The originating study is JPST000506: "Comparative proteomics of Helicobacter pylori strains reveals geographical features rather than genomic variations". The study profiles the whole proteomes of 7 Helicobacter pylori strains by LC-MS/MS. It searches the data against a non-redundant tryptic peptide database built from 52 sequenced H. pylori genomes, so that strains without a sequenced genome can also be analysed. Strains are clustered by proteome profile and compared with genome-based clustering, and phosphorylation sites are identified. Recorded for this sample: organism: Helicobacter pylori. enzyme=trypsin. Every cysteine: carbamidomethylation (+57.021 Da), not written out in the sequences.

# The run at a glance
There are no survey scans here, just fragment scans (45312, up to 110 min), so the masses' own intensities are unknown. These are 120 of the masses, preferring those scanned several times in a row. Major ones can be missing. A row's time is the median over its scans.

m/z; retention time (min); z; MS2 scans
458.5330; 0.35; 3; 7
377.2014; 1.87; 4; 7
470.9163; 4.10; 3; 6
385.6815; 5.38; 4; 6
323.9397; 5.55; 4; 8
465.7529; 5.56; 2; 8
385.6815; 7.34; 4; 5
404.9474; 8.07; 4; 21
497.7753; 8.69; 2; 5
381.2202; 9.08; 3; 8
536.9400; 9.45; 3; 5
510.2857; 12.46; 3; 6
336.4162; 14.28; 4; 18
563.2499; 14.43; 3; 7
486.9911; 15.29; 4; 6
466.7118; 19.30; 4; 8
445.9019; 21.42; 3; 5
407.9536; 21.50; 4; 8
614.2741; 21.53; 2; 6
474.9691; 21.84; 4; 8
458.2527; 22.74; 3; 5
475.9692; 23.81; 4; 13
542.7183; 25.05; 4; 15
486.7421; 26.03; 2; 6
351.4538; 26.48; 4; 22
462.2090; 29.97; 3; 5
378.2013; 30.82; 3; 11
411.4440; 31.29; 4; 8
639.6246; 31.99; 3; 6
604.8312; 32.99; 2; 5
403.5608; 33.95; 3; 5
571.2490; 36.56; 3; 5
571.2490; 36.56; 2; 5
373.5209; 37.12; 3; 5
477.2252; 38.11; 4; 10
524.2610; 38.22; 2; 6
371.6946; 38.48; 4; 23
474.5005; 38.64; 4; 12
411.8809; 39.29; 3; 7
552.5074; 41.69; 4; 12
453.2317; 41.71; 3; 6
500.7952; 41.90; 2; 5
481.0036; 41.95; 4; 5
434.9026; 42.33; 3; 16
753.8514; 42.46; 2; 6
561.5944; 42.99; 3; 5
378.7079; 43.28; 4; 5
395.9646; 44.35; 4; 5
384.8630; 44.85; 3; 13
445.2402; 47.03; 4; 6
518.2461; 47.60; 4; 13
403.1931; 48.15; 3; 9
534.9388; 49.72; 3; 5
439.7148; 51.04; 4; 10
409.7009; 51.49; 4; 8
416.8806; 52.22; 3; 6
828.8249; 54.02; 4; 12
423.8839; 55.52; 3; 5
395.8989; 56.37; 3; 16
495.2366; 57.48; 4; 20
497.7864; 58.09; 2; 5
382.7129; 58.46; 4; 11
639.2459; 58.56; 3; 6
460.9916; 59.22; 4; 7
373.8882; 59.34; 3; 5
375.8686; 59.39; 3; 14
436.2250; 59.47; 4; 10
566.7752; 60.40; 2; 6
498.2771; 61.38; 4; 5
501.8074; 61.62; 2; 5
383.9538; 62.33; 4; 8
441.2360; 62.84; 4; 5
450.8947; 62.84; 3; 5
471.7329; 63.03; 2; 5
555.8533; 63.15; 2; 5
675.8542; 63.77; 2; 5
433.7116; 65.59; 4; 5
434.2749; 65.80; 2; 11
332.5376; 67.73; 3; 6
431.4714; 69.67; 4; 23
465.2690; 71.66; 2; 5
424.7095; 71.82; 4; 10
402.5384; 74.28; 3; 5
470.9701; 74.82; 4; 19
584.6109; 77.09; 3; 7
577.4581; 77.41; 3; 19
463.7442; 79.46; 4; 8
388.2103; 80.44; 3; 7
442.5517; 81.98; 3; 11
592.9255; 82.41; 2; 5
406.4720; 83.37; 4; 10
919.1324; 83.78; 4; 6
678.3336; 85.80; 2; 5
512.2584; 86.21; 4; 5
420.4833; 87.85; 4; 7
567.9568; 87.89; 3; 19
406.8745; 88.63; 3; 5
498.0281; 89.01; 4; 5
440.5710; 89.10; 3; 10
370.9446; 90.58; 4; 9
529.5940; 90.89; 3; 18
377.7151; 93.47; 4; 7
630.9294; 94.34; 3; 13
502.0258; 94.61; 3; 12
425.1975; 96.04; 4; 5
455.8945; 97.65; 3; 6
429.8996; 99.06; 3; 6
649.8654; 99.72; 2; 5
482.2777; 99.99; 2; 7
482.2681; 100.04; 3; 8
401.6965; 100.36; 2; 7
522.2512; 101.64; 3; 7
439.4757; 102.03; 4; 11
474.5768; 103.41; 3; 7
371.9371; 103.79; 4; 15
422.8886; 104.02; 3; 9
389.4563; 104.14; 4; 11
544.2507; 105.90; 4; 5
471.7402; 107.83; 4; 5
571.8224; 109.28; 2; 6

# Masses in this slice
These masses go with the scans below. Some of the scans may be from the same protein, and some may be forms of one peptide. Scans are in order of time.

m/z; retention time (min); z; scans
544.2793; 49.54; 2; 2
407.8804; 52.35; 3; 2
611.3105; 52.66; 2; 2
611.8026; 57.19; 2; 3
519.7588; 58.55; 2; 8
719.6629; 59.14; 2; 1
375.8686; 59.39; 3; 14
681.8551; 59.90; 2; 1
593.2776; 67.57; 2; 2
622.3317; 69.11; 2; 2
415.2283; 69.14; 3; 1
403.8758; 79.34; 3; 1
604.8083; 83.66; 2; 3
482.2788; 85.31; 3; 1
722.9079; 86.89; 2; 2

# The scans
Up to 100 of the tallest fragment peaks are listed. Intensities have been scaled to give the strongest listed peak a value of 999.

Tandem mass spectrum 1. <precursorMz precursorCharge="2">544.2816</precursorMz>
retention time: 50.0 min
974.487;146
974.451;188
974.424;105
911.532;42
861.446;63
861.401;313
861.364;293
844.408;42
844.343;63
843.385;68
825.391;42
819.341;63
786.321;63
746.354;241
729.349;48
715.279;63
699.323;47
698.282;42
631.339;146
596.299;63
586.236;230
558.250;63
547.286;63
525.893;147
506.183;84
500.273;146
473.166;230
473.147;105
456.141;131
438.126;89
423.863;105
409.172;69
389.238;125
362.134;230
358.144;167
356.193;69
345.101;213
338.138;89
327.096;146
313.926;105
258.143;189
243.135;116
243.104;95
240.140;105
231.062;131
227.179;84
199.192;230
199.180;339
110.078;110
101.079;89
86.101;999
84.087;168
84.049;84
Shortlist:
- ILDDNQLEK (0.99)
From: ATP/GTP-binding protein (HG562_02075, A0AAE7P8A5) (or a close relative)
Labelled peaks:
- a2, 199.180
- b2, 227.179
- y2-H2O, 258.143
- int. DDN, 345.101
- int. NQL, 356.193
- y3, 389.238
- y4-NH3, 500.273
- y5, 631.339
- b6, 699.323
- y6-NH3, 729.349
- y6, 746.354
- y7-H2O, 843.385
- y7, 861.401
- y8, 974.487

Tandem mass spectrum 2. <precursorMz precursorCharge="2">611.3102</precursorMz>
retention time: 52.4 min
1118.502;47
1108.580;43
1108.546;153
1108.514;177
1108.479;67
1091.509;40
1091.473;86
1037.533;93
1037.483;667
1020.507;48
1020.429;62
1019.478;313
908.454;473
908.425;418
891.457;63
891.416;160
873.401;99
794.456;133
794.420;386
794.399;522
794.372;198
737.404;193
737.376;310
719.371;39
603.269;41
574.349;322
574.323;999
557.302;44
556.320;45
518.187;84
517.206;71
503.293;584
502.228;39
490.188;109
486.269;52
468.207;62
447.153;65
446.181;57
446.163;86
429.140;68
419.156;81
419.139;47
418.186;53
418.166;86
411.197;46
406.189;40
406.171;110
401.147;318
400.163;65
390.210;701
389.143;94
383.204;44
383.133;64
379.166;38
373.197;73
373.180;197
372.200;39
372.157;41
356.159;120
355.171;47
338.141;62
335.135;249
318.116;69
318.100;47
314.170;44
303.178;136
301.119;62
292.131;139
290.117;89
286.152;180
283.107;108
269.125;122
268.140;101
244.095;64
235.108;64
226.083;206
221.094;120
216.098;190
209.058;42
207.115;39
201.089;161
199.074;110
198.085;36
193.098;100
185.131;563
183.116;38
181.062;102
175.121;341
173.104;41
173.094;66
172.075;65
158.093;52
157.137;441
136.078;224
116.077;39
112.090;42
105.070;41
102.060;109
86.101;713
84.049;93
Shortlist:
- LAENGYAISQR (0.99)
From: Glutathione hydrolase proenzyme (BIZ48_07095, A0A1Q9JC25)
Labelled peaks:
- imm. Y, 136.078
- a2, 157.137
- y1-NH3, 158.093
- int. AE-CO, 173.094
- y1, 175.121
- b2, 185.131
- int. GY-CO, 193.098
- int. AE, 201.089
- int. YA-CO, 207.115
- int. SQ, 216.098
- int. GY, 221.094
- int. EN-H2O, 226.083
- int. YA, 235.108
- int. EN, 244.095
- y2-NH3, 286.152
- int. GYA, 292.131
- y2, 303.178
- b3, 314.170
- int. NGY, 335.135
- y3-H2O, 372.200
- y3-NH3, 373.180
- y3, 390.210
- int. NGYA, 406.171
- b5-NH3, 468.207
- y4-NH3, 486.269
- y4, 503.293
- y5-H2O, 556.320
- y5-NH3, 557.302
- y5, 574.323
- y6-H2O, 719.371
- y6, 737.404
- y7, 794.420
- y8-NH3, 891.416
- y8, 908.454
- y9-H2O, 1019.478
- y9, 1037.483
- y10-NH3, 1091.509
- y10, 1108.546

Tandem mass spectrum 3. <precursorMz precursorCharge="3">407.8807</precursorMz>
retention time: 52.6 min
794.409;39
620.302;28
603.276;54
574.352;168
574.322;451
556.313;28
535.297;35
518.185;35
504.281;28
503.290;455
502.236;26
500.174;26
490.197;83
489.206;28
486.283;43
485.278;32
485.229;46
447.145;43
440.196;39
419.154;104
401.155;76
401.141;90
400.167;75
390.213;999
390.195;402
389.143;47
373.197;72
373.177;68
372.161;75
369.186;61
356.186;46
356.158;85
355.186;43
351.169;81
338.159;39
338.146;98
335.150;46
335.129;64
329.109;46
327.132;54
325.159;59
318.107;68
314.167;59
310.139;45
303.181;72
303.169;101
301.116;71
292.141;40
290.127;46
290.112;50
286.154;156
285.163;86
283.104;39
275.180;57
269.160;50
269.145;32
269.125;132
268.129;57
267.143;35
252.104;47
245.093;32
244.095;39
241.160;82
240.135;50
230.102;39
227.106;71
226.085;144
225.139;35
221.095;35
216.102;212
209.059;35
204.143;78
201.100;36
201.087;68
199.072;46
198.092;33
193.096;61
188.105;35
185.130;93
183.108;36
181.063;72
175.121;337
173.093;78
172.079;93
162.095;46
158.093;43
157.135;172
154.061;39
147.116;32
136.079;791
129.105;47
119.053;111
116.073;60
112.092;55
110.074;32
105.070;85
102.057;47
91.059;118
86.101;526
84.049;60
Same neutral mass as scan 2, in a different charge state and at about the same time. Recurring here: that scan's b2, b3, y1, y2, y3, y4, y5 and y7.
Shortlist:
- LAENGYAISQR (0.99)
From: Glutathione hydrolase proenzyme (BIZ48_07095, A0A1Q9JC25)
Labelled peaks:
- a2, 157.135
- y1-NH3, 158.093
- y1, 175.121
- b2, 185.130
- y2-H2O, 285.163
- y2-NH3, 286.154
- y2, 303.181
- b3, 314.167
- y3-NH3, 373.177
- y3, 390.213
- b5, 485.229
- y4-H2O, 485.278
- y4, 503.290
- y5-H2O, 556.313
- y5, 574.322
- y7, 794.409

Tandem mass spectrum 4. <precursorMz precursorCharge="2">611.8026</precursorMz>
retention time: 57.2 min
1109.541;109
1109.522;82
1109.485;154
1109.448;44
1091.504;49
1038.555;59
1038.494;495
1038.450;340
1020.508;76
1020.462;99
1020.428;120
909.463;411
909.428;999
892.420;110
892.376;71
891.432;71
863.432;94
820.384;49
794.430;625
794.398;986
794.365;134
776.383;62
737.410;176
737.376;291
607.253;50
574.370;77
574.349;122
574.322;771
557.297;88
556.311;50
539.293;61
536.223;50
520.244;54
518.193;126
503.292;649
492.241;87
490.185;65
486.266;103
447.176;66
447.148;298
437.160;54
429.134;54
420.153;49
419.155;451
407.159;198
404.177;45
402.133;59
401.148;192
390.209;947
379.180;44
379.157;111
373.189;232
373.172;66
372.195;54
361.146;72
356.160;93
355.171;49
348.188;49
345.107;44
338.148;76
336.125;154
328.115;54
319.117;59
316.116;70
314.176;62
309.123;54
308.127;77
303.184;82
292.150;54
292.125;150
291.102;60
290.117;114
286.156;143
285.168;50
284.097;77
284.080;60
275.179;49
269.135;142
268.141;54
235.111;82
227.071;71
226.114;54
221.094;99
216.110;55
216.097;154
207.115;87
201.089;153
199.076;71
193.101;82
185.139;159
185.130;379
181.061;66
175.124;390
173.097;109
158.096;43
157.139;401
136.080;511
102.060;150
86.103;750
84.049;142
Relative to scan 3, the neutral mass is about 0.97 Da heavier. The peaks in common include scan 3's b2, b3, y3, y4 and y5.
Shortlist:
- LAEN[Deamidated]GYAISQR (0.99)
From: Glutathione hydrolase proenzyme (BIZ48_07095, A0A1Q9JC25)
Labelled peaks:
- b2, 185.130
- y2-H2O, 285.168
- y2-NH3, 286.156
- b3, 314.176
- int. AEN[Deamidated], 316.116
- y3-H2O, 372.195
- y3-NH3, 373.189
- y3, 390.209
- int. N[Deamidated]GYA, 407.159
- y4-NH3, 486.266
- y4, 503.292
- y5-H2O, 556.311
- y5-NH3, 557.297
- y5, 574.322
- y7, 794.430
- y8-H2O, 891.432
- y8-NH3, 892.420
- y8, 909.428
- y9-H2O, 1020.462
- y9, 1038.494
- y10-H2O, 1091.504
- y10, 1109.522

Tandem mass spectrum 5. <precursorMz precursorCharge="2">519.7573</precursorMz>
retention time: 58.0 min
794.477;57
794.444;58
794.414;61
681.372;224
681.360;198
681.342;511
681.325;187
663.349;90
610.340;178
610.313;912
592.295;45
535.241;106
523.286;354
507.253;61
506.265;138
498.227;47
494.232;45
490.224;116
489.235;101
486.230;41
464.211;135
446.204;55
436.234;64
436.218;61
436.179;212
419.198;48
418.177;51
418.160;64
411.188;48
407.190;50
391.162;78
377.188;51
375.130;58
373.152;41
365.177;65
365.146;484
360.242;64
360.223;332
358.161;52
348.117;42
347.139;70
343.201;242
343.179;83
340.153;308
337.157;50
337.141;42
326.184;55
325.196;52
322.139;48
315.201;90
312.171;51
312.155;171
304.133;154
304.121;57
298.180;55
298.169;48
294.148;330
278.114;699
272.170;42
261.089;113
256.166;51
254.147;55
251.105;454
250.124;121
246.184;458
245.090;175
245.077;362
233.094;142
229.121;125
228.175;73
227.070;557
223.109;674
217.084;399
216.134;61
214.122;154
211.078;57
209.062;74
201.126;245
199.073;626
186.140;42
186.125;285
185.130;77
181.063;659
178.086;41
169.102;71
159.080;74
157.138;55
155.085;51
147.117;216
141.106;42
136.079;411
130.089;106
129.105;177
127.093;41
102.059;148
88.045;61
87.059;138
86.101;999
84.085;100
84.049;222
Shortlist:
- EDLASYNVK (0.99)
From: Glutathione hydrolase proenzyme (BIZ48_07095, A0A1Q9JC25)
Labelled peaks:
- y1-NH3, 130.089
- a2, 217.084
- b2-H2O, 227.070
- b2, 245.077
- y2, 246.184
- int. ASY, 322.139
- b3-H2O, 340.153
- y3-NH3, 343.201
- b3, 358.161
- y3, 360.223
- int. SYN, 365.146
- b4-H2O, 411.188
- int. ASYN, 436.179
- int. SYNV, 464.211
- b5-H2O, 498.227
- y4-NH3, 506.265
- y4, 523.286
- y5, 610.313
- y6-H2O, 663.349
- y6, 681.360
- y7, 794.444

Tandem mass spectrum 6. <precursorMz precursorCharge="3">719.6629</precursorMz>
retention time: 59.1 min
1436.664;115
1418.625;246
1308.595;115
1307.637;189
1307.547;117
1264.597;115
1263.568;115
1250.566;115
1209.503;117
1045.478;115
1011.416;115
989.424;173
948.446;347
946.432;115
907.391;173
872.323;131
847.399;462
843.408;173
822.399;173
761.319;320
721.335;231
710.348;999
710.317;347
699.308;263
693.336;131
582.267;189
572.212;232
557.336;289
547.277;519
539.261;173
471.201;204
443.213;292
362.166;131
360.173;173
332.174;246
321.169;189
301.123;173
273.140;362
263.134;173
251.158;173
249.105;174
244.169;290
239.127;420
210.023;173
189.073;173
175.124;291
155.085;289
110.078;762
Shortlist:
- PGMGQLHEGSNTTHYSVADR (0.90)
From: Glutathione hydrolase proenzyme (BIZ48_07095, A0A1Q9JC25)
Labelled peaks:
- y4-NH3, 443.213
- b5, 471.201
- y5, 547.277
- y10^2, 582.267
- y13-NH3^2, 710.317
- y6, 710.348
- b7, 721.335
- y7, 847.399
- b9, 907.391
- y8, 948.446
- b12, 1209.503
- y11, 1250.566
- y13-H2O, 1418.625
- y13, 1436.664

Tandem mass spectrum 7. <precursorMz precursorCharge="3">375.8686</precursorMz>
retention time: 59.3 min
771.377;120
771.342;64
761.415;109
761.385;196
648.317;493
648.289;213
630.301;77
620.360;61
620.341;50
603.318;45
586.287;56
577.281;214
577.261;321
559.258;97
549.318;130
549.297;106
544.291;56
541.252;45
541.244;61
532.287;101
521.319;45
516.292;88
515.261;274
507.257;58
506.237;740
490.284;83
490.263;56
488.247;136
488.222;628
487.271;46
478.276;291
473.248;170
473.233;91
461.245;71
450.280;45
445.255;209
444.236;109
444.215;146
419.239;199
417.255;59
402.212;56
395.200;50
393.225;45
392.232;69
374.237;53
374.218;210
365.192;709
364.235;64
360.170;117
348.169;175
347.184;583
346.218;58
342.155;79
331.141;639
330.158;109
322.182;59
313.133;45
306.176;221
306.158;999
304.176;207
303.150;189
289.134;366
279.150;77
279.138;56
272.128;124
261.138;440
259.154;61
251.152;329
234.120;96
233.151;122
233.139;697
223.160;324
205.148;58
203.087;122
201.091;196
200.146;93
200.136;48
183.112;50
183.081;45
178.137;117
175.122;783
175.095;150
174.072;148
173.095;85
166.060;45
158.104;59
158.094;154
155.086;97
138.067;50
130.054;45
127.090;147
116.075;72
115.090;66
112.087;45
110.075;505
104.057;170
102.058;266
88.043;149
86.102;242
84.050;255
Shortlist:
- NIHIAAEAMR (0.99)
From: Glutathione hydrolase proenzyme (BIZ48_07095, A0A1Q9JC25)
Labelled peaks:
- imm. R-NH3, 112.087
- y1-NH3, 158.094
- y1, 175.122
- a2, 200.136
- y2-NH3, 289.134
- y2, 306.158
- b3-H2O, 347.184
- b3-NH3, 348.169
- y3-NH3, 360.170
- int. IHI, 364.235
- b3, 365.192
- int. HIAA, 393.225
- b8-NH3^2, 402.212
- a4, 450.280
- b4-NH3, 461.245
- b4, 478.276
- y4-H2O, 488.222
- y4, 506.237
- a5, 521.319
- b5-NH3, 532.287
- b5, 549.318
- y5-H2O, 559.258
- y5, 577.281
- b6-NH3, 603.318
- b6, 620.360
- y6-H2O, 630.301
- y6, 648.317
- y7, 761.385

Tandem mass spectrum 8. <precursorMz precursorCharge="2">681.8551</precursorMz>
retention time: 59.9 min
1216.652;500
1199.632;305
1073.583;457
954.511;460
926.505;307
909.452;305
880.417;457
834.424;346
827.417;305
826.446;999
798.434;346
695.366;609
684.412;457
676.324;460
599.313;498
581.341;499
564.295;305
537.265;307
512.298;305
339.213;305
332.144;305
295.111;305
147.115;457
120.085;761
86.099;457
Shortlist:
- RLNQSLNQFDK (0.90)
From: ATP/GTP-binding protein (HG562_02075, A0AAE7P8A5)
Labelled peaks:
- imm. L/I, 86.099
- y1, 147.115
- b4, 512.298
- y4, 537.265
- b7, 826.446
- b8, 954.511

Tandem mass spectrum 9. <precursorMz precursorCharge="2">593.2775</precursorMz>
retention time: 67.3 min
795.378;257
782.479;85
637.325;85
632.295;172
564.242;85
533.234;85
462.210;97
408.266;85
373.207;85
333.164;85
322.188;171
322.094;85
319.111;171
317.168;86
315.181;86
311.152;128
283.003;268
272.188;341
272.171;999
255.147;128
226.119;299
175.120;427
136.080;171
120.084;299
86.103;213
Shortlist:
- GSVFYGSTDPR (0.90)
From: Glutathione hydrolase proenzyme (BIZ48_07095, A0A1Q9JC25)
Labelled peaks:
- imm. F, 120.084
- y1, 175.120
- b3-H2O, 226.119
- y2-NH3, 255.147
- y2, 272.171
- y6, 632.295
- y7, 795.378

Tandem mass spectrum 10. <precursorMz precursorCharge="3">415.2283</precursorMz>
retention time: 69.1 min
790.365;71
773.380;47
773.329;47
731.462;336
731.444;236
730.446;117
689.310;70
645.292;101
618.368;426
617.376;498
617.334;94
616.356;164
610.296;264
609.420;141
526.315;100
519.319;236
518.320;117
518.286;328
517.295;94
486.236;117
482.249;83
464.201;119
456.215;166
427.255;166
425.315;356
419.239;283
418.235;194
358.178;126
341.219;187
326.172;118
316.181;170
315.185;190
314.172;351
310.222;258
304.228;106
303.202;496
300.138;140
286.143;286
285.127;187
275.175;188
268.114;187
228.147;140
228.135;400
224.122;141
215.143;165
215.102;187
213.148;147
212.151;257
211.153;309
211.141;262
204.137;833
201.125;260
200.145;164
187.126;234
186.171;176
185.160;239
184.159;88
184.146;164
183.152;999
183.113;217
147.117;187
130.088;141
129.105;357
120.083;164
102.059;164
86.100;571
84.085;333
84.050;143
Shortlist:
- LNIITGENNAGK (0.90)
From: ATP/GTP-binding protein (HG562_02075, A0AAE7P8A5)
Labelled peaks:
- y1-NH3, 130.088
- y2, 204.137
- b2, 228.135
- y3, 275.175
- b3, 341.219
- y5-NH3, 486.236
- y7, 689.310
- y8-NH3, 773.329
- y8, 790.365

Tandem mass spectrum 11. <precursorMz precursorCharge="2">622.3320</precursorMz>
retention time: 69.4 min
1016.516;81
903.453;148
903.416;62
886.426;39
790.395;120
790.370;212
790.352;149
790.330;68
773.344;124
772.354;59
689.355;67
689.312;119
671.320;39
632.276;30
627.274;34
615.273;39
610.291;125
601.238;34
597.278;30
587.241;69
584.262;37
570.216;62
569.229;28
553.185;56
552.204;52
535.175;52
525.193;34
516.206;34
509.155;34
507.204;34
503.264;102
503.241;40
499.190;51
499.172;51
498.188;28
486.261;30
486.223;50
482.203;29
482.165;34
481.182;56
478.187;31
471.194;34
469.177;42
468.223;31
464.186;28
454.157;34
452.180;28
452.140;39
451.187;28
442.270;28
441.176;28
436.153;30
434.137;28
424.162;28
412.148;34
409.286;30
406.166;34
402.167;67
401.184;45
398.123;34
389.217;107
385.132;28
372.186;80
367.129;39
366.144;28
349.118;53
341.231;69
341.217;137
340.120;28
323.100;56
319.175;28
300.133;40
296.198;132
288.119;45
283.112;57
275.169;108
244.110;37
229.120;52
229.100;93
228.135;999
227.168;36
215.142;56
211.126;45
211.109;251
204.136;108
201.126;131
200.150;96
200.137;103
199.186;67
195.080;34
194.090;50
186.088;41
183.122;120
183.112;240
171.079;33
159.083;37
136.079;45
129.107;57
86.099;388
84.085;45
The same neutral mass as scan 10, in a different charge state and at about the same time. The peaks in common include scan 10's b2, b3, y2, y3, y7 and y8.
Shortlist:
- LNIITGENNAGK (0.99)
From: ATP/GTP-binding protein (HG562_02075, A0AAE7P8A5)
Labelled peaks:
- a2, 200.137
- y2, 204.136
- b2-NH3, 211.109
- b2, 228.135
- y3, 275.169
- int. TGE, 288.119
- int. NNA, 300.133
- b3, 341.217
- y4-NH3, 372.186
- y4, 389.217
- int. NIIT, 442.270
- y5-NH3, 486.223
- y5, 503.264
- y6-NH3, 615.273
- y7-H2O, 671.320
- y7, 689.312
- y8-H2O, 772.354
- y8-NH3, 773.344
- y8, 790.370
- y9-NH3, 886.426
- y9, 903.453

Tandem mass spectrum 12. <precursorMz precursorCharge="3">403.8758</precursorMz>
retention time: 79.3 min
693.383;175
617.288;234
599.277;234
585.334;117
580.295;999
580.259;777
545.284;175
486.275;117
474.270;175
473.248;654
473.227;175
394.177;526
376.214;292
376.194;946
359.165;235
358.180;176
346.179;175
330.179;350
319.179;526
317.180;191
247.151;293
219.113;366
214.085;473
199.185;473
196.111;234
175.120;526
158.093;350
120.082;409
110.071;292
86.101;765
Shortlist:
- VFM[Oxidation]VVGSPGGSR picked at isotope +1 (0.99)
From: Glutathione hydrolase proenzyme (BIZ48_07095, A0A1Q9JC25)
Labelled peaks:
- imm. F, 120.082
- y1-NH3, 158.093
- y1, 175.120
- y3, 319.179
- b3-CH4SO, 330.179
- int. M[Oxidation]VV, 346.179
- y4-H2O, 358.180
- y4-NH3, 359.165
- y4, 376.194
- b3, 394.177
- y10-NH3^2, 473.227
- y5, 473.248
- y7, 617.288

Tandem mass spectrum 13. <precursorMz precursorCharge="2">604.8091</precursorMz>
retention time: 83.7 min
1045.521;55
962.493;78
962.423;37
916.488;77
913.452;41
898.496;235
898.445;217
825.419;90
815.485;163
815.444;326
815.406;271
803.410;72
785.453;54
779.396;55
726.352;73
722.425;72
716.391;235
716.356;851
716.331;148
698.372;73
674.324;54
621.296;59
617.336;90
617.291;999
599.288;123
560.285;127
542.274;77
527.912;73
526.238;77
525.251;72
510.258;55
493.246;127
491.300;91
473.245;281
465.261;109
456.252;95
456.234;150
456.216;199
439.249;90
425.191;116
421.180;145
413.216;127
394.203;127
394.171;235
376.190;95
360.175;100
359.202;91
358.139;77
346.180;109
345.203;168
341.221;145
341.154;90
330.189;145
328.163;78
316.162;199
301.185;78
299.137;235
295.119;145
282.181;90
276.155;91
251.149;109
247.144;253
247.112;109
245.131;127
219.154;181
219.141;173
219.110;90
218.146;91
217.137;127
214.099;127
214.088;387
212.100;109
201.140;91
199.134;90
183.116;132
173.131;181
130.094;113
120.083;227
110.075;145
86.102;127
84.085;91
Shortlist:
- VFM[Oxidation]VVGSPGGSR (0.99)
From: Glutathione hydrolase proenzyme (BIZ48_07095, A0A1Q9JC25)
Labelled peaks:
- imm. F, 120.083
- int. PGG, 212.100
- b2, 247.144
- int. M[Oxidation]VV, 346.180
- y4, 376.190
- y5-NH3, 456.216
- y5, 473.245
- b4, 493.246
- y6-H2O, 542.274
- y6, 560.285
- y7-H2O, 599.288
- y7, 617.291
- y8-H2O, 698.372
- y8, 716.356
- b8-H2O, 815.406
- y9, 815.444

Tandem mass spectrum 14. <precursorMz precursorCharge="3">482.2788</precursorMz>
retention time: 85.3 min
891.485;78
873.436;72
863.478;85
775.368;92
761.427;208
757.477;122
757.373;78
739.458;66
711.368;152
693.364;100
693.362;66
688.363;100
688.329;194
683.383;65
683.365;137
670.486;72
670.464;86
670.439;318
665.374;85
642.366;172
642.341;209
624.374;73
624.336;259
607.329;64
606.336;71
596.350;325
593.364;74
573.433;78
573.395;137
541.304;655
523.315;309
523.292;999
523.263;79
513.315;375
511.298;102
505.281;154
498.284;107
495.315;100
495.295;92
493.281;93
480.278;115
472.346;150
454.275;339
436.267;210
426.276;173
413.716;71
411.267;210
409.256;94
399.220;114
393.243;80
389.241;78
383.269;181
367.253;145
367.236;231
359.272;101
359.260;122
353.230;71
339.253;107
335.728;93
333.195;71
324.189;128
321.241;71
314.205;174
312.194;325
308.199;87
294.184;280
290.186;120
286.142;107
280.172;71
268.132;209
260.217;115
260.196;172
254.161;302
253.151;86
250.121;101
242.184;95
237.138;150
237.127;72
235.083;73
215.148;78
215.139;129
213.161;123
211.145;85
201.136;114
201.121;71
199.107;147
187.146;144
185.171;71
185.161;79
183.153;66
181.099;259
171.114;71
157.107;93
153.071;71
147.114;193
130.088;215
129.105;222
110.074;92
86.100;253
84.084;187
Shortlist:
- RPLSSM[Oxidation]SPTIVLK (0.99)
From: Glutathione hydrolase proenzyme (BIZ48_07095, A0A1Q9JC25)
Labelled peaks:
- y1-NH3, 130.088
- y1, 147.114
- b2-NH3, 237.138
- y2-H2O, 242.184
- b2, 254.161
- y2, 260.196
- int. TIV, 314.205
- y6^2, 335.728
- a3, 339.253
- y3, 359.260
- b3, 367.236
- int. SPTI, 399.220
- b4-H2O, 436.267
- b4, 454.275
- y4, 472.346
- a5, 513.315
- b5-H2O, 523.292
- b5, 541.304
- y5, 573.395
- y6, 670.439
- b6, 688.329
- y7-H2O, 739.458
- b7-H2O, 757.373
- y7, 757.477
- b7, 775.368

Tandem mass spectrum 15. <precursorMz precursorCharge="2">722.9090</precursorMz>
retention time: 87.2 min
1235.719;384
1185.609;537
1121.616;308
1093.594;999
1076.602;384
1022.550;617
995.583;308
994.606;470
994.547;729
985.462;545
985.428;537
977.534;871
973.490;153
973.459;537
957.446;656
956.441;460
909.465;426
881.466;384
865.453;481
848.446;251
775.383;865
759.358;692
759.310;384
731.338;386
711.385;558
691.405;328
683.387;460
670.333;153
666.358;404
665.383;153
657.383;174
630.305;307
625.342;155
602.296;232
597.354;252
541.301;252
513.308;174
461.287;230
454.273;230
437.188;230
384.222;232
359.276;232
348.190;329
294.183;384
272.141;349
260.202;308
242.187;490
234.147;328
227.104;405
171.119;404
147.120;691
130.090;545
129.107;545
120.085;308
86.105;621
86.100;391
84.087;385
The same neutral mass as scan 14, at another charge, but 2 min later. The peaks in common include that scan's b4, b5 and b7.
Shortlist:
- RPLSSM[Oxidation]SPTIVLK (0.90)
From: Glutathione hydrolase proenzyme (BIZ48_07095, A0A1Q9JC25)
Labelled peaks:
- b4, 454.273
- a5, 513.308
- b5, 541.301
- b6-H2O, 670.333
- b7, 775.383
- b9-CH4SO, 909.465
- b9-NH3, 956.441
- b9, 973.490
- b10-CH4SO, 1022.550
- b11-CH4SO, 1121.616
- b11, 1185.609

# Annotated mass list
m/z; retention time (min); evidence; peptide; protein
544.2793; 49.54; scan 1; ILDDNQLEK; ATP/GTP-binding protein (A0AAE7P8A5) (or a close relative)
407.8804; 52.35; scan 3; LAENGYAISQR; Glutathione hydrolase proenzyme (A0A1Q9JC25)
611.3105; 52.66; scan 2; LAENGYAISQR; Glutathione hydrolase proenzyme (A0A1Q9JC25)
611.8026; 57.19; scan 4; LAEN[Deamidated]GYAISQR; Glutathione hydrolase proenzyme (A0A1Q9JC25)
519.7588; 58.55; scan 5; EDLASYNVK; Glutathione hydrolase proenzyme (A0A1Q9JC25)
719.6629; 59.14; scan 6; PGMGQLHEGSNTTHYSVADR; Glutathione hydrolase proenzyme (A0A1Q9JC25)
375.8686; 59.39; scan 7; NIHIAAEAMR; Glutathione hydrolase proenzyme (A0A1Q9JC25)
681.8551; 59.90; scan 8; RLNQSLNQFDK; ATP/GTP-binding protein (A0AAE7P8A5)
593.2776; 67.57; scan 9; GSVFYGSTDPR; Glutathione hydrolase proenzyme (A0A1Q9JC25)
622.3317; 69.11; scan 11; LNIITGENNAGK; ATP/GTP-binding protein (A0AAE7P8A5)
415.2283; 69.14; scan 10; LNIITGENNAGK; ATP/GTP-binding protein (A0AAE7P8A5)
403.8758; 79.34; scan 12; VFM[Oxidation]VVGSPGGSR picked at isotope +1; Glutathione hydrolase proenzyme (A0A1Q9JC25)
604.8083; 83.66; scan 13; VFM[Oxidation]VVGSPGGSR; Glutathione hydrolase proenzyme (A0A1Q9JC25)
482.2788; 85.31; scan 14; RPLSSM[Oxidation]SPTIVLK; Glutathione hydrolase proenzyme (A0A1Q9JC25)
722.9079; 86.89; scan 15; RPLSSM[Oxidation]SPTIVLK; Glutathione hydrolase proenzyme (A0A1Q9JC25)

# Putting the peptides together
- Scans 1, 8, 10 and 11: 3 peptides of ATP/GTP-binding protein (HG562_02075, A0AAE7P8A5). These scans cover residues 24-35 and 218-237 of its 394 residues. 1 of the peptides could also come from a close relative.
- Scans 2, 3, 4, 5, 6, 7, 9, 12, 13, 14 and 15: 7 peptides of Glutathione hydrolase proenzyme (BIZ48_07095, A0A1Q9JC25). These scans cover residues 165-175, 254-262, 311-320, 369-388, 448-460, 464-475 and 554-564 of its 567 residues.